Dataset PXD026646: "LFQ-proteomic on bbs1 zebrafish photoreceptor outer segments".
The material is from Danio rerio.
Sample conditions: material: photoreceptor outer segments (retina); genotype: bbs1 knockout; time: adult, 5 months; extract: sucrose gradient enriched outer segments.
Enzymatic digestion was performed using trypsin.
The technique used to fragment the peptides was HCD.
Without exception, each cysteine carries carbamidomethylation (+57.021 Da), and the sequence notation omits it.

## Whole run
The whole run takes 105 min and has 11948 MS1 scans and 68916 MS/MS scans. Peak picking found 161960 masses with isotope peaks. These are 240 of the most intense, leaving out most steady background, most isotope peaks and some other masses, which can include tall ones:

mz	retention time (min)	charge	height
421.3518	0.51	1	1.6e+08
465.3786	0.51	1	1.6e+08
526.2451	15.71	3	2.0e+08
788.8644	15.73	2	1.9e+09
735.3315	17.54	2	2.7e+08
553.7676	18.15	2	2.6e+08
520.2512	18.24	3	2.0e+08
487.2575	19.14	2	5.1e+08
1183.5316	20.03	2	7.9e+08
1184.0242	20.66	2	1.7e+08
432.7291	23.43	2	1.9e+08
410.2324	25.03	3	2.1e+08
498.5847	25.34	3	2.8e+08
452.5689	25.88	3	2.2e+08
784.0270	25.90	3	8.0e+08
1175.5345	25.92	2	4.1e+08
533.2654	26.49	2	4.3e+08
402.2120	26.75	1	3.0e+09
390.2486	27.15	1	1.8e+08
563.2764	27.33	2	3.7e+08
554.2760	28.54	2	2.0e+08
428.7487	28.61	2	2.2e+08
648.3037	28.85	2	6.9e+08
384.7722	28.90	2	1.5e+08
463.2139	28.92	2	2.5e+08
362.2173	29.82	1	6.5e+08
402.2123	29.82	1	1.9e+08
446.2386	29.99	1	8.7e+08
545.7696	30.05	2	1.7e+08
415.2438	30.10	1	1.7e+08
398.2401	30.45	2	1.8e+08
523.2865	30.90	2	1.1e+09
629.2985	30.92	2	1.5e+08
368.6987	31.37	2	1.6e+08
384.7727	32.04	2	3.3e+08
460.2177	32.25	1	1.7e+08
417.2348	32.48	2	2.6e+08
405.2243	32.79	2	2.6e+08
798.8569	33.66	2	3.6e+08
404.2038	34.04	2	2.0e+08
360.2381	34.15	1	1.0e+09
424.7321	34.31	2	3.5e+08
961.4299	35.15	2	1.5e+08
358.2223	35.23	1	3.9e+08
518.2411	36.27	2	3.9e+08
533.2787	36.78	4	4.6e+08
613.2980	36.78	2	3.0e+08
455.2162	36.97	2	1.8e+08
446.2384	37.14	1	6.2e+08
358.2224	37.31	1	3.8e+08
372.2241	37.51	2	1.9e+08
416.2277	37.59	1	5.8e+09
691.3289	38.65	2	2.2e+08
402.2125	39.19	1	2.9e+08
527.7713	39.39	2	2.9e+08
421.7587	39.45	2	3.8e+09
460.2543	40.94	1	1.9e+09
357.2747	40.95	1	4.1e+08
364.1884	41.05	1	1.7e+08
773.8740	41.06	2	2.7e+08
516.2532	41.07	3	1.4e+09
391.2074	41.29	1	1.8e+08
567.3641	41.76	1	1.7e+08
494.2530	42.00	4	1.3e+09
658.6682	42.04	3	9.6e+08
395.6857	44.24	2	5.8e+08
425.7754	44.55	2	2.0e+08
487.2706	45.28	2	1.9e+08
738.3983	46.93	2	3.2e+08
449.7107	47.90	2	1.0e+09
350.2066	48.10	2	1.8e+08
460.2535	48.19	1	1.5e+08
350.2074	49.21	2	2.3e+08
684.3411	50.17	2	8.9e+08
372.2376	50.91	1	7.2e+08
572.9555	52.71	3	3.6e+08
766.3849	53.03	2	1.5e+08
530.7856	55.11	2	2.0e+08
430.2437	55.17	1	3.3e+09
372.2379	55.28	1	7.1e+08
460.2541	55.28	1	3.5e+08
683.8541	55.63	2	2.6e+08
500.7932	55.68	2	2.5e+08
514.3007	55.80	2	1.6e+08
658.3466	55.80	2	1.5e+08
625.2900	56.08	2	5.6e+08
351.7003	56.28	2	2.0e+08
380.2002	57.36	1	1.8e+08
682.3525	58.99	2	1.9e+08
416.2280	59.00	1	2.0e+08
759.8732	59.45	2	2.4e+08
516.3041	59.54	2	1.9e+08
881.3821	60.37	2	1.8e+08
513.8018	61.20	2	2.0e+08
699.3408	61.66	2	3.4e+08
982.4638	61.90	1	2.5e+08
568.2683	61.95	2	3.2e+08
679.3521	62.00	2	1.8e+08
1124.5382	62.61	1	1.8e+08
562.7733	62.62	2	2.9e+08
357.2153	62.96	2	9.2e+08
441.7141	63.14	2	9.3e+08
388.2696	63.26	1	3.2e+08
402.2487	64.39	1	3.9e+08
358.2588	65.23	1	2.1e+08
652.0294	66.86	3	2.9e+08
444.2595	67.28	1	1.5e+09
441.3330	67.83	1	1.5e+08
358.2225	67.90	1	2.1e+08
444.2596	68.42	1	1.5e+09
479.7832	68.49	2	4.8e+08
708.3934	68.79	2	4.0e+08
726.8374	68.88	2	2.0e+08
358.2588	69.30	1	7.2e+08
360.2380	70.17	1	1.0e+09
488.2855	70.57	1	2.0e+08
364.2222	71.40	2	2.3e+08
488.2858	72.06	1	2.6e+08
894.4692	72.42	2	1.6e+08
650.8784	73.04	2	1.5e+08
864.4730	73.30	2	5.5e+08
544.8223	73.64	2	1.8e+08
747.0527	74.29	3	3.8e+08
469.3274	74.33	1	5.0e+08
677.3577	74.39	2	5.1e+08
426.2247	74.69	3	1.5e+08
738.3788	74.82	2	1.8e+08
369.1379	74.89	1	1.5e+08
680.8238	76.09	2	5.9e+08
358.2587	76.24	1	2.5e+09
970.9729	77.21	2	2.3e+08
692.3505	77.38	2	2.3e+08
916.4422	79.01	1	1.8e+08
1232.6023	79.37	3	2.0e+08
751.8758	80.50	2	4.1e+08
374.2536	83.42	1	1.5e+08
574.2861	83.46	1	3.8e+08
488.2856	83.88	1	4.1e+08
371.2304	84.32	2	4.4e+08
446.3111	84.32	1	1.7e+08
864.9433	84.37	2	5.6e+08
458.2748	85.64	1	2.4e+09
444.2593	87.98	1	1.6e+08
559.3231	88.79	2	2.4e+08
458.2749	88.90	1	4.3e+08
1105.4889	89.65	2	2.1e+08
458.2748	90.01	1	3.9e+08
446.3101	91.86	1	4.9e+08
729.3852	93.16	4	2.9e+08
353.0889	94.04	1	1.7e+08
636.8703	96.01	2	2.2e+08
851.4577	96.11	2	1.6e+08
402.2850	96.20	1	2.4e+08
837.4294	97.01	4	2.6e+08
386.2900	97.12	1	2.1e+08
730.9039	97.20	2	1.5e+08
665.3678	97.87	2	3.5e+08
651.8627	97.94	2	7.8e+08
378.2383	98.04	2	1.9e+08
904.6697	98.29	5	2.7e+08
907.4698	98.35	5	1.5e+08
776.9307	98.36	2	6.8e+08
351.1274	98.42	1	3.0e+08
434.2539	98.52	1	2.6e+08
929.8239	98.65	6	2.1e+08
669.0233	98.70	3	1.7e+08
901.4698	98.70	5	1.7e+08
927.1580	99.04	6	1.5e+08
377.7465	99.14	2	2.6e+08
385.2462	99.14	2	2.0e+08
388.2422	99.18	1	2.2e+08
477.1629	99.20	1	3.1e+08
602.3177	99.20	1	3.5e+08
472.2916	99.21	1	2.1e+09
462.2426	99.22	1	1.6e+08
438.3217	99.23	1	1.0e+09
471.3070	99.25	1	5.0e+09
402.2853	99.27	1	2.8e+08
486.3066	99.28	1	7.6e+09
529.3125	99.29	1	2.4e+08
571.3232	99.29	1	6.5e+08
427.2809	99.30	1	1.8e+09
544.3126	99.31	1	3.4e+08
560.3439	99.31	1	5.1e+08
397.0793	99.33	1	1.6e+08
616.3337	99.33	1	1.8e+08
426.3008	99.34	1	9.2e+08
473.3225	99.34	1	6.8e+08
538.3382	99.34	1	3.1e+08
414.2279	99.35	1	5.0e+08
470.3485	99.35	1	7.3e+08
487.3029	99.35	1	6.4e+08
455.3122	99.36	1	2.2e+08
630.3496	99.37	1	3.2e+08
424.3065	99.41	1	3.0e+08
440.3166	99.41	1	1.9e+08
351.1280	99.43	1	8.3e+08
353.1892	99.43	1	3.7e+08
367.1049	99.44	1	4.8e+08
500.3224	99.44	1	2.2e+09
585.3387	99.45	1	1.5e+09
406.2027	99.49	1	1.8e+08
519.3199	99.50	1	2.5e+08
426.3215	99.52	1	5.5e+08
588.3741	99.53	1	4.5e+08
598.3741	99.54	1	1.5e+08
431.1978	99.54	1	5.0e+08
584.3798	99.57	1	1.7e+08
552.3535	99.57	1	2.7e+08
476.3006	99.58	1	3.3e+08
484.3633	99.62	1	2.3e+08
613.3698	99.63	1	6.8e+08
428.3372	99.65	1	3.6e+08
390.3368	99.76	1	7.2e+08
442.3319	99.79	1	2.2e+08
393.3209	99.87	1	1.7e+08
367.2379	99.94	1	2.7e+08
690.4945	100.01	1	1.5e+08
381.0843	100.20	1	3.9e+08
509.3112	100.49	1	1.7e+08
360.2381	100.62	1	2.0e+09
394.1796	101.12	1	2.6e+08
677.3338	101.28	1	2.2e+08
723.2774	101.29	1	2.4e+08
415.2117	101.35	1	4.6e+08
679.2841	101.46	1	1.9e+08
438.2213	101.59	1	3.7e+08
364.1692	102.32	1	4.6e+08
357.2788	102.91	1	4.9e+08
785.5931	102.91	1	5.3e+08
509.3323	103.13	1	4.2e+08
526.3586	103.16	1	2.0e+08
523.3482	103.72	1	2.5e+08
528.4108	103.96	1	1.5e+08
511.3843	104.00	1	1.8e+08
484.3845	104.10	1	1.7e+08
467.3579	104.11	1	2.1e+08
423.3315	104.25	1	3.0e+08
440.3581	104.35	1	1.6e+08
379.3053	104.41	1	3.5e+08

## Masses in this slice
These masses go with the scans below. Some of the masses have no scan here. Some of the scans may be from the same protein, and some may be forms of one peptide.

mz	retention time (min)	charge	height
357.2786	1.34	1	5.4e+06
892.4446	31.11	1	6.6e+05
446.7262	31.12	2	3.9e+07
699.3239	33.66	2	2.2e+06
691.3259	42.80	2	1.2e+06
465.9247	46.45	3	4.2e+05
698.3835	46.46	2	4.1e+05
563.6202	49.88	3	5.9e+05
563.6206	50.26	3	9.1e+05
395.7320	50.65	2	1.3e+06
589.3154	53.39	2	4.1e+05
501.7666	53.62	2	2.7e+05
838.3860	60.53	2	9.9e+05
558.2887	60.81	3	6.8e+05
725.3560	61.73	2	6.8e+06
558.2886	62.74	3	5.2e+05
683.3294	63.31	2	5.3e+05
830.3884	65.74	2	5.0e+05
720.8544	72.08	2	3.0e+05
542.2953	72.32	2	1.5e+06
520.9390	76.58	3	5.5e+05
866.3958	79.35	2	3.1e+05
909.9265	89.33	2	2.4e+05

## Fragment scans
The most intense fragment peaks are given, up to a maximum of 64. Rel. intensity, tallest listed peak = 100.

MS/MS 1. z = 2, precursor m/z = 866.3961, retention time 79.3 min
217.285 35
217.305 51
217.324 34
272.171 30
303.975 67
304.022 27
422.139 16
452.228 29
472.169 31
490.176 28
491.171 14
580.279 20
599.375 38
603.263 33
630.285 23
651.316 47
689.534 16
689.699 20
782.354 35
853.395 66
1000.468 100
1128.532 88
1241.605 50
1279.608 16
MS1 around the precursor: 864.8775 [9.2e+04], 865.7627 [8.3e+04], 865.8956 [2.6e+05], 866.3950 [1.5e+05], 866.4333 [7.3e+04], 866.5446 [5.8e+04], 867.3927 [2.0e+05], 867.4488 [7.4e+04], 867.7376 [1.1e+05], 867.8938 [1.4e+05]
Match: DSQ(+0.98)SALQFAMAQYNR picked at isotope +1
Match confidence: fairly confident, 90%
Source protein: Cystatin C (amyloid angiopathy and cerebral hemorrhage) (cst3, B8A4C9)
Ion assignments: y3 = 452.228, y4 = 580.279, y5 = 651.316, y6 = 782.354, y7 = 853.395, y8 = 1000.468, y9 = 1128.532, y10 = 1241.605, b5 = 490.176, b6 = 603.263, b5-H2O = 472.169

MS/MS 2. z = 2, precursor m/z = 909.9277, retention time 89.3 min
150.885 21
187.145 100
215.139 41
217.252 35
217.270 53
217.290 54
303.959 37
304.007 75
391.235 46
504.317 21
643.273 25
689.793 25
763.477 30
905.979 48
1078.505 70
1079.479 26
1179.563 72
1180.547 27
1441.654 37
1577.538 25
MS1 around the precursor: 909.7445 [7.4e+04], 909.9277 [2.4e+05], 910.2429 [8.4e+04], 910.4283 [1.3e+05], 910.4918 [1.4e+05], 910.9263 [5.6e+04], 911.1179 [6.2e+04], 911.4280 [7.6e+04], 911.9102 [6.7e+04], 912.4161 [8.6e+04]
Match: TLYDFTGSDAEDLPFK
Match confidence: fairly confident, 90%
Source protein: Crk-like protein (crkl, Q6PH06)
Ion assignments: y3 = 391.235, y4 = 504.317, y10 = 1078.505, y11 = 1179.563, y13 = 1441.654, b2 = 215.139, a2 = 187.145

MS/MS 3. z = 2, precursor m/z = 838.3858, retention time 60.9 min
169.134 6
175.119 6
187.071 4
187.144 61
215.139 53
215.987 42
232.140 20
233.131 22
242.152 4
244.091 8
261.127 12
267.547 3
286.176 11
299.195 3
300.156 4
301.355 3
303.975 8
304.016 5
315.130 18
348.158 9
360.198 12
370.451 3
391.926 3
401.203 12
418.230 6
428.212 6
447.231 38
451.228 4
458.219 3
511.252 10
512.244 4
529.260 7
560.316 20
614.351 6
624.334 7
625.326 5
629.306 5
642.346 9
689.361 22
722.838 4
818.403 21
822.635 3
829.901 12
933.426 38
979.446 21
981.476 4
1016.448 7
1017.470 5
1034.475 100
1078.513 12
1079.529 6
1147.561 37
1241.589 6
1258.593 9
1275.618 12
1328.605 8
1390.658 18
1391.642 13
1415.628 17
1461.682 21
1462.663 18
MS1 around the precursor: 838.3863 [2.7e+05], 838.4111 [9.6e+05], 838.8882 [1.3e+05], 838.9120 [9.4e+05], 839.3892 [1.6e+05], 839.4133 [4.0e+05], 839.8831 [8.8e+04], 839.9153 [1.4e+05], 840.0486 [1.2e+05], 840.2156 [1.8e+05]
Match: M(+15.99)ISSYVGENVEFER
Match confidence: fairly confident, 90%
Source protein: Succinyl-CoA:3-ketoacid-coenzyme A transferase (oxct1a, Q6AZB2)
Ion assignments: y1 = 175.119, y3 = 451.228, y8 = 979.446, y9 = 1078.513, y10 = 1241.589, y11 = 1328.605, y12 = 1415.628, b2 = 261.127, b3 = 348.158, a2 = 233.131
Probably mixed in: TLADQLTDEELSQGR (2+), giving b2 = 215.139, y2 = 232.140, b3 = 286.176, y3 = 360.198, b4 = 401.203, y4 = 447.231, b5 = 529.260, y5 = 560.316, b6 = 642.346, y7 = 818.403, y8 = 933.426, y9 = 1034.475, y10 = 1147.561, y11 = 1275.618, y13 = 1461.682

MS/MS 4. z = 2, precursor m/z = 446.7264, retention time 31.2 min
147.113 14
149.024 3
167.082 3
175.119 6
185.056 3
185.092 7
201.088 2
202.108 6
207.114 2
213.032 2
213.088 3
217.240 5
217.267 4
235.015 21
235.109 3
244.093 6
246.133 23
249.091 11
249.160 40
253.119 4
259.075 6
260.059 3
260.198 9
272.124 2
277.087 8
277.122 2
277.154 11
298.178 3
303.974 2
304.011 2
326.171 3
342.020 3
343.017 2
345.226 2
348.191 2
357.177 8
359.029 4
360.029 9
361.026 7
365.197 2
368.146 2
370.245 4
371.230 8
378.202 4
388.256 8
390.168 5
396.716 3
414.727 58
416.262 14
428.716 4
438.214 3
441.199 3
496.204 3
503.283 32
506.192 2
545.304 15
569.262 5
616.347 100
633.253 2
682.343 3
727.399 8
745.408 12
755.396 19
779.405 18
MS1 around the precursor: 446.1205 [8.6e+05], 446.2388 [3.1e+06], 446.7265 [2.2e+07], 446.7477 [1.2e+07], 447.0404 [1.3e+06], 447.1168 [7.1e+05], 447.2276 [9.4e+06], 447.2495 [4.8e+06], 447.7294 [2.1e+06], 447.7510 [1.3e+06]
Match: M(+15.99)ELDQLK
Match confidence: confident, 99%
Source protein: Guanine nucleotide-binding protein subunit gamma (gngt2b, E7F1F5)
Ion assignments: y1 = 147.113, y2 = 260.198, y3 = 388.256, y4 = 503.283, y6 = 745.408, b2 = 277.087, b3 = 390.168, b5 = 633.253, y3-H2O = 370.245, y3-NH3 = 371.230, y6-H2O = 727.399, b2-CH4SO = 213.088, b2-H2O = 259.075, b3-CH4SO = 326.171, b4-CH4SO = 441.199, b6-CH4SO = 682.343, a2 = 249.091, parent-CH4SO++ = 414.727, parent-NH3++ = 438.214, internal LDQ = 357.177

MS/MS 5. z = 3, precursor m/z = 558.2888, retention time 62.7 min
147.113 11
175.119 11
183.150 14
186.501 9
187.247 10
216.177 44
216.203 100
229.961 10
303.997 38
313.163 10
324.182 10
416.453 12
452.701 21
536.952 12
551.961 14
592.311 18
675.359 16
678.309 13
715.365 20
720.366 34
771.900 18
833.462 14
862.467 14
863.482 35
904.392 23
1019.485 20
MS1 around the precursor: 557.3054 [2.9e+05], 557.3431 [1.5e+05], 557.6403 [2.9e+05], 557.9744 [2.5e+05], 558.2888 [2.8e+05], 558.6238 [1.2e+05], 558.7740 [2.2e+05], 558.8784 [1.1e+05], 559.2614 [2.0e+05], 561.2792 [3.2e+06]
Match: GGHINLTM(+15.99)LGAMQVSK
Match confidence: fairly confident, 90%
Source protein: Succinyl-CoA:3-ketoacid-coenzyme A transferase (oxct1a, Q6AZB2)
Ion assignments: y1 = 147.113, y7 = 720.366, y8 = 833.462, b6 = 592.311, b7-H2O = 675.359, parent-CH4SO+++ = 536.952

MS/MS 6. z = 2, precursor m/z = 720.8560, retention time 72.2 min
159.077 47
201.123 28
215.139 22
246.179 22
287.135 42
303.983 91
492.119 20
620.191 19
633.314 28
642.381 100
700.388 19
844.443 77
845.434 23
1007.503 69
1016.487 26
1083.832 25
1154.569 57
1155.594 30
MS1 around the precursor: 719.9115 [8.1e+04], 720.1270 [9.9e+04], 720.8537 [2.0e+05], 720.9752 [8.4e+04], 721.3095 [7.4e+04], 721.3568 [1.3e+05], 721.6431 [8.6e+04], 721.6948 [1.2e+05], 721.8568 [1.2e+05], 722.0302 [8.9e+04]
Match: SAQFYSDPLDAVK
Match confidence: confident, 99%
Source protein: Succinyl-CoA:3-ketoacid-coenzyme A transferase (oxct1a, Q6AZB2)
Ion assignments: y2 = 246.179, y6 = 642.381, y8 = 844.443, y9 = 1007.503, y10 = 1154.569, b2 = 159.077, b3 = 287.135, y11-NH3++ = 633.314

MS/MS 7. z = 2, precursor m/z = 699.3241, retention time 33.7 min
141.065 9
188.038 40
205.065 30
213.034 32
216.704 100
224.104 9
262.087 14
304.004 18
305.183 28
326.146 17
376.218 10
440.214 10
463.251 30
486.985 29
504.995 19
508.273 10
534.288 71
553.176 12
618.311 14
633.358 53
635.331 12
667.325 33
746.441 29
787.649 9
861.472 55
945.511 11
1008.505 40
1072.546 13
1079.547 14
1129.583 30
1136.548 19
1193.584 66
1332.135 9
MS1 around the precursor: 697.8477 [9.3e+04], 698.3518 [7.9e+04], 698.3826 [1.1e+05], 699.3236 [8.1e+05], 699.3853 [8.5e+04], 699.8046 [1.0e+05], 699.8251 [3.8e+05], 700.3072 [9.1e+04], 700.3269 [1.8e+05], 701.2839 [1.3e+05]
Match: GM(+15.99)GGAM(+15.99)DLVASAGTK
Match confidence: confident, 99%
Source protein: Succinyl-CoA:3-ketoacid-coenzyme A transferase (oxct1a, Q6AZB2)
Ion assignments: y3 = 305.183, y4 = 376.218, y5 = 463.251, y6 = 534.288, y7 = 633.358, y8 = 746.441, y9 = 861.472, y10 = 1008.505, y11 = 1079.547, y12 = 1136.548, y13 = 1193.584, b2 = 205.065, b3 = 262.087, y13-CH4SO = 1129.583, b2-CH4SO = 141.065, b5-CH4SO = 326.146, parent-CH4SO++ = 667.325

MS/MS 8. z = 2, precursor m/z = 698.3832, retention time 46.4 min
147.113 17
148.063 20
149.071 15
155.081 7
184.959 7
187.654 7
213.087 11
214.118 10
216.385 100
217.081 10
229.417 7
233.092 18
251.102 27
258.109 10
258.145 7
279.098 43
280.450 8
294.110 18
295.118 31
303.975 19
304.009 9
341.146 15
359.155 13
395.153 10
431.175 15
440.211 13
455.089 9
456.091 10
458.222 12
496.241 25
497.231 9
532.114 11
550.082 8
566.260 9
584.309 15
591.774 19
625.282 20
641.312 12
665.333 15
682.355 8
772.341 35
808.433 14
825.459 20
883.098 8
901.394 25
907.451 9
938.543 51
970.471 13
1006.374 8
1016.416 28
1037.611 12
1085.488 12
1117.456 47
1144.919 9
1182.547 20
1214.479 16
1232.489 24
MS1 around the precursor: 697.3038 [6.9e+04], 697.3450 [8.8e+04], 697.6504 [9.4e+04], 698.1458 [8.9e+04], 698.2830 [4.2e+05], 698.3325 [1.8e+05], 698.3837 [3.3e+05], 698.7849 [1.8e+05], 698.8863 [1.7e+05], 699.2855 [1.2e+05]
Match: AADTVIQLAQTHK
Match confidence: confident, 99%
Source protein: Branched-chain-amino-acid aminotransferase (bcat1, Q6PC10)
Ion assignments: y1 = 147.113, y5 = 584.309, y7 = 825.459, y8 = 938.543, y9 = 1037.611, b3 = 258.109, b4 = 359.155, b5 = 458.222, y7-NH3 = 808.433, b4-H2O = 341.146, b5-H2O = 440.211

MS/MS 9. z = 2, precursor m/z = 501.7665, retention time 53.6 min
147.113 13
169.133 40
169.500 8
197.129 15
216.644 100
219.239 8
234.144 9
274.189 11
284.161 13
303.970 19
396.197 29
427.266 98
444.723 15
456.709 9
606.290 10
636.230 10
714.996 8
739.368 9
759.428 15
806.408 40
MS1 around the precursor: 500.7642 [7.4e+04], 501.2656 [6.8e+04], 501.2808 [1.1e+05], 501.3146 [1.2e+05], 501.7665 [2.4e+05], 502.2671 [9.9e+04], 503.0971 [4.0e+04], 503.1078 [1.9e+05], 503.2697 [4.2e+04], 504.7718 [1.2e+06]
Match: PVSLWADSK
Match confidence: confident, 99%
Source protein: Branched-chain-amino-acid aminotransferase (bcat1, Q6PC10)
Ion assignments: y1 = 147.113, y2 = 234.144, y5 = 606.290, y7 = 806.408, b2 = 197.129, b3 = 284.161, a2 = 169.133

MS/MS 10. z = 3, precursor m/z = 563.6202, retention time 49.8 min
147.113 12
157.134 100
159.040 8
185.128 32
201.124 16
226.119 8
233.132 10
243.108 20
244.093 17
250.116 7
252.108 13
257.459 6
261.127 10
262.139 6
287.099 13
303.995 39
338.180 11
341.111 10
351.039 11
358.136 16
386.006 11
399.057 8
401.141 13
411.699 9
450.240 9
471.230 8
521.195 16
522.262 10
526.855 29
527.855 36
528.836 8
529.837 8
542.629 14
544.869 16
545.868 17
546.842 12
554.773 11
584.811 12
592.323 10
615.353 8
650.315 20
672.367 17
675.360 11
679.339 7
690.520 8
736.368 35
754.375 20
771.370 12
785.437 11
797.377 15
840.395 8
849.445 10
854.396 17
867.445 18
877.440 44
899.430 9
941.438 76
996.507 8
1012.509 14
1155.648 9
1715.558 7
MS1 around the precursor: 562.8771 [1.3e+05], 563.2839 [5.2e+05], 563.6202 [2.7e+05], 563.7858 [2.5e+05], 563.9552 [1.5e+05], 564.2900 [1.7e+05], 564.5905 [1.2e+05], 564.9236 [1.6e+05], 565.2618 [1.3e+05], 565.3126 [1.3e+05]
Against scan 5, this peptide measures about 15.99 Da heavier. Recurring here: scan 5's b6 and y1. Shifted by that mass: that scan's y7 to 736.368, y8 to 849.445.
Match: GGHINLTM(+15.99)LGAM(+15.99)QVSK
Match confidence: fairly confident, 90%
Source protein: Succinyl-CoA:3-ketoacid-coenzyme A transferase (oxct1a, Q6AZB2)
Ion assignments: y1 = 147.113, y6 = 679.339, y7 = 736.368, y8 = 849.445, b3 = 252.108, b6 = 592.323, b8 = 840.395, y7-CH4SO = 672.367, b7-H2O = 675.360, b7-H2O++ = 338.180, b8-H2O++ = 411.699

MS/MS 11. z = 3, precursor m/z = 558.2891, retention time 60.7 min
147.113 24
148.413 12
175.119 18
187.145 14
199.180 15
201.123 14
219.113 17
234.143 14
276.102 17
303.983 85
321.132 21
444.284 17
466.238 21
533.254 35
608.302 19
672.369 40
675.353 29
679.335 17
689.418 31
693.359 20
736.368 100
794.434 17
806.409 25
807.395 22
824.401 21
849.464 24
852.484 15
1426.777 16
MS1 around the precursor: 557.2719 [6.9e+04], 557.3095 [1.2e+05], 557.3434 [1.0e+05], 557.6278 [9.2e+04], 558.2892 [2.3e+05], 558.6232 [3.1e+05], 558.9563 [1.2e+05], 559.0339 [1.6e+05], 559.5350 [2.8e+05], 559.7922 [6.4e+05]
Compared with scan 10, this peptide measures about 15.99 Da lighter. The peaks in common include scan 10's y1, y6, y7 and y8. Shifted by that mass: scan 10's b8 to 824.401.
Match: GGHINLTMLGAM(+15.99)QVSK
Match confidence: fairly confident, 90%
Source protein: Succinyl-CoA:3-ketoacid-coenzyme A transferase (oxct1a, Q6AZB2)
Ion assignments: y1 = 147.113, y2 = 234.143, y5 = 608.302, y6 = 679.335, y7 = 736.368, y8 = 849.464, b7 = 693.359, b8 = 824.401, b7-H2O = 675.353, b8-H2O = 806.409, b8-NH3 = 807.395

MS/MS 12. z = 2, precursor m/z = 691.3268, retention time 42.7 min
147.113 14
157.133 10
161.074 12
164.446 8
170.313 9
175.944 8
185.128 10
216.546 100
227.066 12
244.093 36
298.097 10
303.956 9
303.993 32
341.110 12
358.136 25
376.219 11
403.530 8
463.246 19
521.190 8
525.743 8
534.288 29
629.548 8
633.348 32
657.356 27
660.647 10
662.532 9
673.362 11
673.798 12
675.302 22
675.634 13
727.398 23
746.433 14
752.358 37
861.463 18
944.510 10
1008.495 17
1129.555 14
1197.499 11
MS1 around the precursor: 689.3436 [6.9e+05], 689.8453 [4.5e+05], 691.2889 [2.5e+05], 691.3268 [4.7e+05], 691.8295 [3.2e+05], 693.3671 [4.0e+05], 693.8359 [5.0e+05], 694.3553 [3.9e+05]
Relative to scan 7, this peptide measures about 15.99 Da lighter. Recurring here: scan 7's y4, y5, y6, y7, y8, y9 and y10.
Match: GMGGAM(+15.99)DLVASAGTK
Match confidence: confident, 98%
Source protein: Succinyl-CoA:3-ketoacid-coenzyme A transferase (oxct1a, Q6AZB2)
Ion assignments: y1 = 147.113, y4 = 376.219, y5 = 463.246, y6 = 534.288, y7 = 633.348, y8 = 746.433, y9 = 861.463, y10 = 1008.495, b6 = 521.190, a2 = 161.074

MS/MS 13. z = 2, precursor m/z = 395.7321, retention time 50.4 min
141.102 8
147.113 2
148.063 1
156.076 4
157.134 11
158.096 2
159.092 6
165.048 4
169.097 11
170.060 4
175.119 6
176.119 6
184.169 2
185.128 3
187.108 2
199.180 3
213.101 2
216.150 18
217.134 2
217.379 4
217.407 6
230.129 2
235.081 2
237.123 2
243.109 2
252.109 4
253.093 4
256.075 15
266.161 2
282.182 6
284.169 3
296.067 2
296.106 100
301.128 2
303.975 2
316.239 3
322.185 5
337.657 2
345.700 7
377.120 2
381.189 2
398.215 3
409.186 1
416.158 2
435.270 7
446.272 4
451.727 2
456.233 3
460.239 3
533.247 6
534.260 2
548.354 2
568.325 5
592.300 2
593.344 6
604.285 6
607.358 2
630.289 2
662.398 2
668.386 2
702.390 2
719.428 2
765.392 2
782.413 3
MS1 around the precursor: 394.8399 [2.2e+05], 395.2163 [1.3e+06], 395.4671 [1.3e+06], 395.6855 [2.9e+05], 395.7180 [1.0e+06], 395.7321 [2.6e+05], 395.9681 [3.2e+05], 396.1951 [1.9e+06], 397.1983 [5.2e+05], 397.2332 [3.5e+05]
Match: AGNIIFR
Match confidence: leaning, 75%
Other contenders: AGNLIFR [doubtful, 15%]
Source protein: Succinyl-CoA:3-ketoacid-coenzyme A transferase (oxct1a, Q6AZB2)
Ion assignments (best match): y1 = 175.119, y2 = 322.185, y3 = 435.270, y4 = 548.354, y5 = 662.398, y6 = 719.428, b3 = 243.109, y6-NH3 = 702.390

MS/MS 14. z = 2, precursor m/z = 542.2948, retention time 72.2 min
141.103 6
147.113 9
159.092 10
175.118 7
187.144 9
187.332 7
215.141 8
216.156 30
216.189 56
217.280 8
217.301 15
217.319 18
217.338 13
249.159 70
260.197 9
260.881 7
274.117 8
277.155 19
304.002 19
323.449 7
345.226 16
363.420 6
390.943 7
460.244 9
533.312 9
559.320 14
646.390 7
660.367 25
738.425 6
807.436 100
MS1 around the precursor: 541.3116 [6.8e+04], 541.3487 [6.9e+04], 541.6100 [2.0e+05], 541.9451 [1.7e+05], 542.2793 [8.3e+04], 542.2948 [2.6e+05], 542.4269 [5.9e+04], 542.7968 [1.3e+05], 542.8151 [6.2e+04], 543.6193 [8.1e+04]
Match: YIFTVDVAR
Match confidence: confident, 99%
Source protein: Cystatin C (amyloid angiopathy and cerebral hemorrhage) (cst3, B8A4C9)
Ion assignments: y1 = 175.118, y3 = 345.226, y5 = 559.320, y6 = 660.367, y7 = 807.436, b2 = 277.155, a2 = 249.159

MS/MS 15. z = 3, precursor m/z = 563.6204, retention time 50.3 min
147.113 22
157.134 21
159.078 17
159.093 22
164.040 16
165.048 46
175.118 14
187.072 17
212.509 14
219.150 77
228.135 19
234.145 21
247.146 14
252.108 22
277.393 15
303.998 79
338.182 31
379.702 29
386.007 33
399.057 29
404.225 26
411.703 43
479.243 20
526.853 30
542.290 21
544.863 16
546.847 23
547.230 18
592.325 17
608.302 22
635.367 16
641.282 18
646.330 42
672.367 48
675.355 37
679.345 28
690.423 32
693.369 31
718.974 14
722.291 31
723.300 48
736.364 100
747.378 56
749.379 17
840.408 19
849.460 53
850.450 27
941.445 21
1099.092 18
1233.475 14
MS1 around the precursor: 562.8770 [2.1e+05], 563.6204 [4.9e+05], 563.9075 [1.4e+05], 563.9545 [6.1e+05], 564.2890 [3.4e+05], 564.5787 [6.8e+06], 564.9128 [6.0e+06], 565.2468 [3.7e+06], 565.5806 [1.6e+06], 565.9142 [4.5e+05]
Same precursor as scan 10. Shared peaks include that scan's b3, b6, b8, y1, y6, y7 and y8.
Match: GGHINLTM(+15.99)LGAM(+15.99)QVSK
Match confidence: confident, 99%
Source protein: Succinyl-CoA:3-ketoacid-coenzyme A transferase (oxct1a, Q6AZB2)
Ion assignments: y1 = 147.113, y2 = 234.145, y5 = 608.302, y6 = 679.345, y7 = 736.364, y8 = 849.460, b3 = 252.108, b5 = 479.243, b6 = 592.325, b7 = 693.369, b8 = 840.408, y7-CH4SO = 672.367, b7-H2O = 675.355, b7-H2O++ = 338.182, b8-H2O++ = 411.703, parent-CH4SO+++ = 542.290

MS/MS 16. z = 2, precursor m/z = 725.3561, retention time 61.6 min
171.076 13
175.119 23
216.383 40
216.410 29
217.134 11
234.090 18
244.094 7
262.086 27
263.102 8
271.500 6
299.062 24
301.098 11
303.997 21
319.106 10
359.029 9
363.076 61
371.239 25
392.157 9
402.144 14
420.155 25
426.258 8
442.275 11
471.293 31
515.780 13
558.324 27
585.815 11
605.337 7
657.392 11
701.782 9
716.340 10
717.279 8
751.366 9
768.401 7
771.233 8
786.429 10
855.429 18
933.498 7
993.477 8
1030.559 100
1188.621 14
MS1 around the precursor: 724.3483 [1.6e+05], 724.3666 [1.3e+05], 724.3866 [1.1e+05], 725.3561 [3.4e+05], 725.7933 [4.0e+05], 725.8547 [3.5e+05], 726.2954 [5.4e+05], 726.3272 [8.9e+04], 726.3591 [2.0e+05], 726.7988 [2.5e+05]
Match: CTGTPFEVSPNLK
Match confidence: confident, 99%
Source protein: Succinyl-CoA:3-ketoacid-coenzyme A transferase (oxct1a, Q6AZB2)
Ion assignments: y4 = 471.293, y5 = 558.324, y6 = 657.392, y7 = 786.429, y8 = 933.498, y9 = 1030.559, y9++ = 515.780, y11 = 1188.621, b2 = 262.086, b3 = 319.106, b4 = 420.155, y11-H2O++ = 585.815, b3-H2O = 301.098, b4-H2O = 402.144, a2 = 234.090, a4 = 392.157, parent-H2O++ = 716.340

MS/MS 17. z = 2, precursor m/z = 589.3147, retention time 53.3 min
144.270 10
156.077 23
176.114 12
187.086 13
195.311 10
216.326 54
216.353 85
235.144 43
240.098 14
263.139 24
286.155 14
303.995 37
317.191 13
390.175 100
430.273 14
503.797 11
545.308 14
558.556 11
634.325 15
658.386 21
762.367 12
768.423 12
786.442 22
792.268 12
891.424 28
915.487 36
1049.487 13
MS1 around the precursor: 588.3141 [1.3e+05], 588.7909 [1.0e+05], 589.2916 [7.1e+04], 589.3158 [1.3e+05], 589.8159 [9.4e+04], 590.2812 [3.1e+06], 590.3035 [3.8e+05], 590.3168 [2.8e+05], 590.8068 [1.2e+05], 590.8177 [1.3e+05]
Match: VYEQLDLAAR
Match confidence: confident, 99%
Source protein: Cerebellar degeneration-related protein 2 (cdr2a, E7FC97)
Ion assignments: y3 = 317.191, y4 = 430.273, y5 = 545.308, y6 = 658.386, y7 = 786.442, y8 = 915.487, b2 = 263.139, y7-H2O = 768.423, a2 = 235.144

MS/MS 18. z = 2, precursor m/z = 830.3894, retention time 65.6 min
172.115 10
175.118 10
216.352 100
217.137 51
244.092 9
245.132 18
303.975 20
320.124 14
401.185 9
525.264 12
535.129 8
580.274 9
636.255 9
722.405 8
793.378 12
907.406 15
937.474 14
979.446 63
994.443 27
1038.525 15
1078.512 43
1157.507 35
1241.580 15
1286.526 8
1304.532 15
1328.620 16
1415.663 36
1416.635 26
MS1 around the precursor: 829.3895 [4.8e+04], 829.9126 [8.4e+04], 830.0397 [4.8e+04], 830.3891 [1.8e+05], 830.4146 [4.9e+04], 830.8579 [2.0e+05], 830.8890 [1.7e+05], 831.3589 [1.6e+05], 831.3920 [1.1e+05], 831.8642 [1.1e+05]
Compared with scan 3, this peptide measures about 15.99 Da lighter. The peaks in common include scan 3's y1, y8, y9, y10 and y11. Shifted by that mass: that scan's b2 to 245.132.
Match: MISSYVGENVEFER
Match confidence: confident, 99%
Source protein: Succinyl-CoA:3-ketoacid-coenzyme A transferase (oxct1a, Q6AZB2)
Ion assignments: y1 = 175.118, y4 = 580.274, y6 = 793.378, y8 = 979.446, y9 = 1078.512, y10 = 1241.580, y11 = 1328.620, y12 = 1415.663, b2 = 245.132, b4-H2O = 401.185, a2 = 217.137
Probably mixed in: GADIM(+15.99)YSGTIDCWR (2+), giving b3 = 244.092, y4 = 636.255, y7 = 907.406, y8 = 994.443, y9 = 1157.507, y10 = 1304.532

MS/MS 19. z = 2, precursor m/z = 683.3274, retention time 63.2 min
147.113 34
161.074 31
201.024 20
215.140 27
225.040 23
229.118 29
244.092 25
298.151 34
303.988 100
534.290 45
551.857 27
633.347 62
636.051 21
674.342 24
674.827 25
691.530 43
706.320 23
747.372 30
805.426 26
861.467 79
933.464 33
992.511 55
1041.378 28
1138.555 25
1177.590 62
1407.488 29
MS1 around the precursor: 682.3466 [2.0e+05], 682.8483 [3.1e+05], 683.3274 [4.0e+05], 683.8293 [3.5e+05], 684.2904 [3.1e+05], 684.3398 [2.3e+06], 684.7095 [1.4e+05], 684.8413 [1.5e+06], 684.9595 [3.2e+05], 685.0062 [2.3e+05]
Relative to scan 12, this peptide measures about 16.00 Da lighter. Recurring here: that scan's y1, y6 and y9. Moved by the same mass: scan 12's y10 to 992.511.
Match: GMGGAMDLVASAGTK
Match confidence: fairly confident, 90%
Source protein: Succinyl-CoA:3-ketoacid-coenzyme A transferase (oxct1a, Q6AZB2)
Ion assignments: y1 = 147.113, y6 = 534.290, y9 = 861.467, y10 = 992.511, y13 = 1177.590, a2 = 161.074, internal DL = 229.118

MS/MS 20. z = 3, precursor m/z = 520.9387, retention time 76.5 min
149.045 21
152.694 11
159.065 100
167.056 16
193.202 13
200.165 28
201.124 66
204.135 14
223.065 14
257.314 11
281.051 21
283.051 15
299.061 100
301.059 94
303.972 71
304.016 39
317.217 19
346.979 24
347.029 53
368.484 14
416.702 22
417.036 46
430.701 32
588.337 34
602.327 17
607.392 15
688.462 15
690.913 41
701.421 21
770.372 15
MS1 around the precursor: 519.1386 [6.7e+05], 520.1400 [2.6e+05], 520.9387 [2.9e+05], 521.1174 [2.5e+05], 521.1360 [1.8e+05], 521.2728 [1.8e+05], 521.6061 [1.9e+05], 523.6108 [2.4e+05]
Match: DLEHDLHLAAELGK
Match confidence: fairly confident, 90%
Source protein: Cerebellar degeneration-related protein 2 (cdr2a, E7FC97)
Ion assignments: y2 = 204.135, y3 = 317.217, y6 = 588.337, y7 = 701.421, y11++ = 602.327, b7++ = 430.701, a2 = 201.124

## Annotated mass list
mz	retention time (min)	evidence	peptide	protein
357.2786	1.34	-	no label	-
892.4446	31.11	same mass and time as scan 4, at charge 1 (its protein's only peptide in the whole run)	M(+15.99)ELDQLK	gngt2b (rests on one peptide)
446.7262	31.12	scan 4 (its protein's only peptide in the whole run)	M(+15.99)ELDQLK	gngt2b (rests on one peptide)
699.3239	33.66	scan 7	GM(+15.99)GGAM(+15.99)DLVASAGTK	oxct1a
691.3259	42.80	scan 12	GMGGAM(+15.99)DLVASAGTK	oxct1a
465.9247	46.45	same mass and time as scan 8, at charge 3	AADTVIQLAQTHK	bcat1
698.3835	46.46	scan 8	AADTVIQLAQTHK	bcat1
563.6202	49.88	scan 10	GGHINLTM(+15.99)LGAM(+15.99)QVSK	oxct1a
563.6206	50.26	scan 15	GGHINLTM(+15.99)LGAM(+15.99)QVSK	oxct1a
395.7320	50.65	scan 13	AGNIIFR (I or L uncertain)	oxct1a
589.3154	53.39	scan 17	VYEQLDLAAR	cdr2a
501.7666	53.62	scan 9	PVSLWADSK	bcat1
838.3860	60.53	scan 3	M(+15.99)ISSYVGENVEFER	oxct1a
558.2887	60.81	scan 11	GGHINLTMLGAM(+15.99)QVSK	oxct1a
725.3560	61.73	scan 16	CTGTPFEVSPNLK	oxct1a
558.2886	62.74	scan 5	GGHINLTM(+15.99)LGAMQVSK	oxct1a
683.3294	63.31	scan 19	GMGGAMDLVASAGTK	oxct1a
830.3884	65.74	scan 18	MISSYVGENVEFER	oxct1a
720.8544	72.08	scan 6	SAQFYSDPLDAVK	oxct1a
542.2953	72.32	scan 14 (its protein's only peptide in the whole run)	YIFTVDVAR	cst3 (rests on one peptide)
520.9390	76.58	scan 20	DLEHDLHLAAELGK	cdr2a
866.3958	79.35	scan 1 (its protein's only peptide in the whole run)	DSQ(+0.98)SALQFAMAQYNR picked at isotope +1	cst3 (rests on one peptide)
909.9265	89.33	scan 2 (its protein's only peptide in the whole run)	TLYDFTGSDAEDLPFK	crkl (rests on one peptide)

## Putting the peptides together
- Scans 1 and 14: 2 peptides of Cystatin C (amyloid angiopathy and cerebral hemorrhage) (cst3, B8A4C9). These scans cover residues 33-47 and 73-81 of its 128 residues.
- Scans 3, 5, 6, 7, 10, 11, 12, 13, 15, 16, 18 and 19: 6 peptides of Succinyl-CoA:3-ketoacid-coenzyme A transferase (oxct1a, Q6AZB2). These scans cover residues 46-58, 118-131, 225-231, 398-413, 429-443 and 508-520 of its 525 residues.
- Scans 8 and 9: 2 peptides of Branched-chain-amino-acid aminotransferase (bcat1, Q6PC10). These scans cover residues 28-40 and 201-209 of its 385 residues.
- Scans 17 and 20: 2 peptides of Cerebellar degeneration-related protein 2 (cdr2a, E7FC97). These scans cover residues 24-37 and 84-93 of its 431 residues.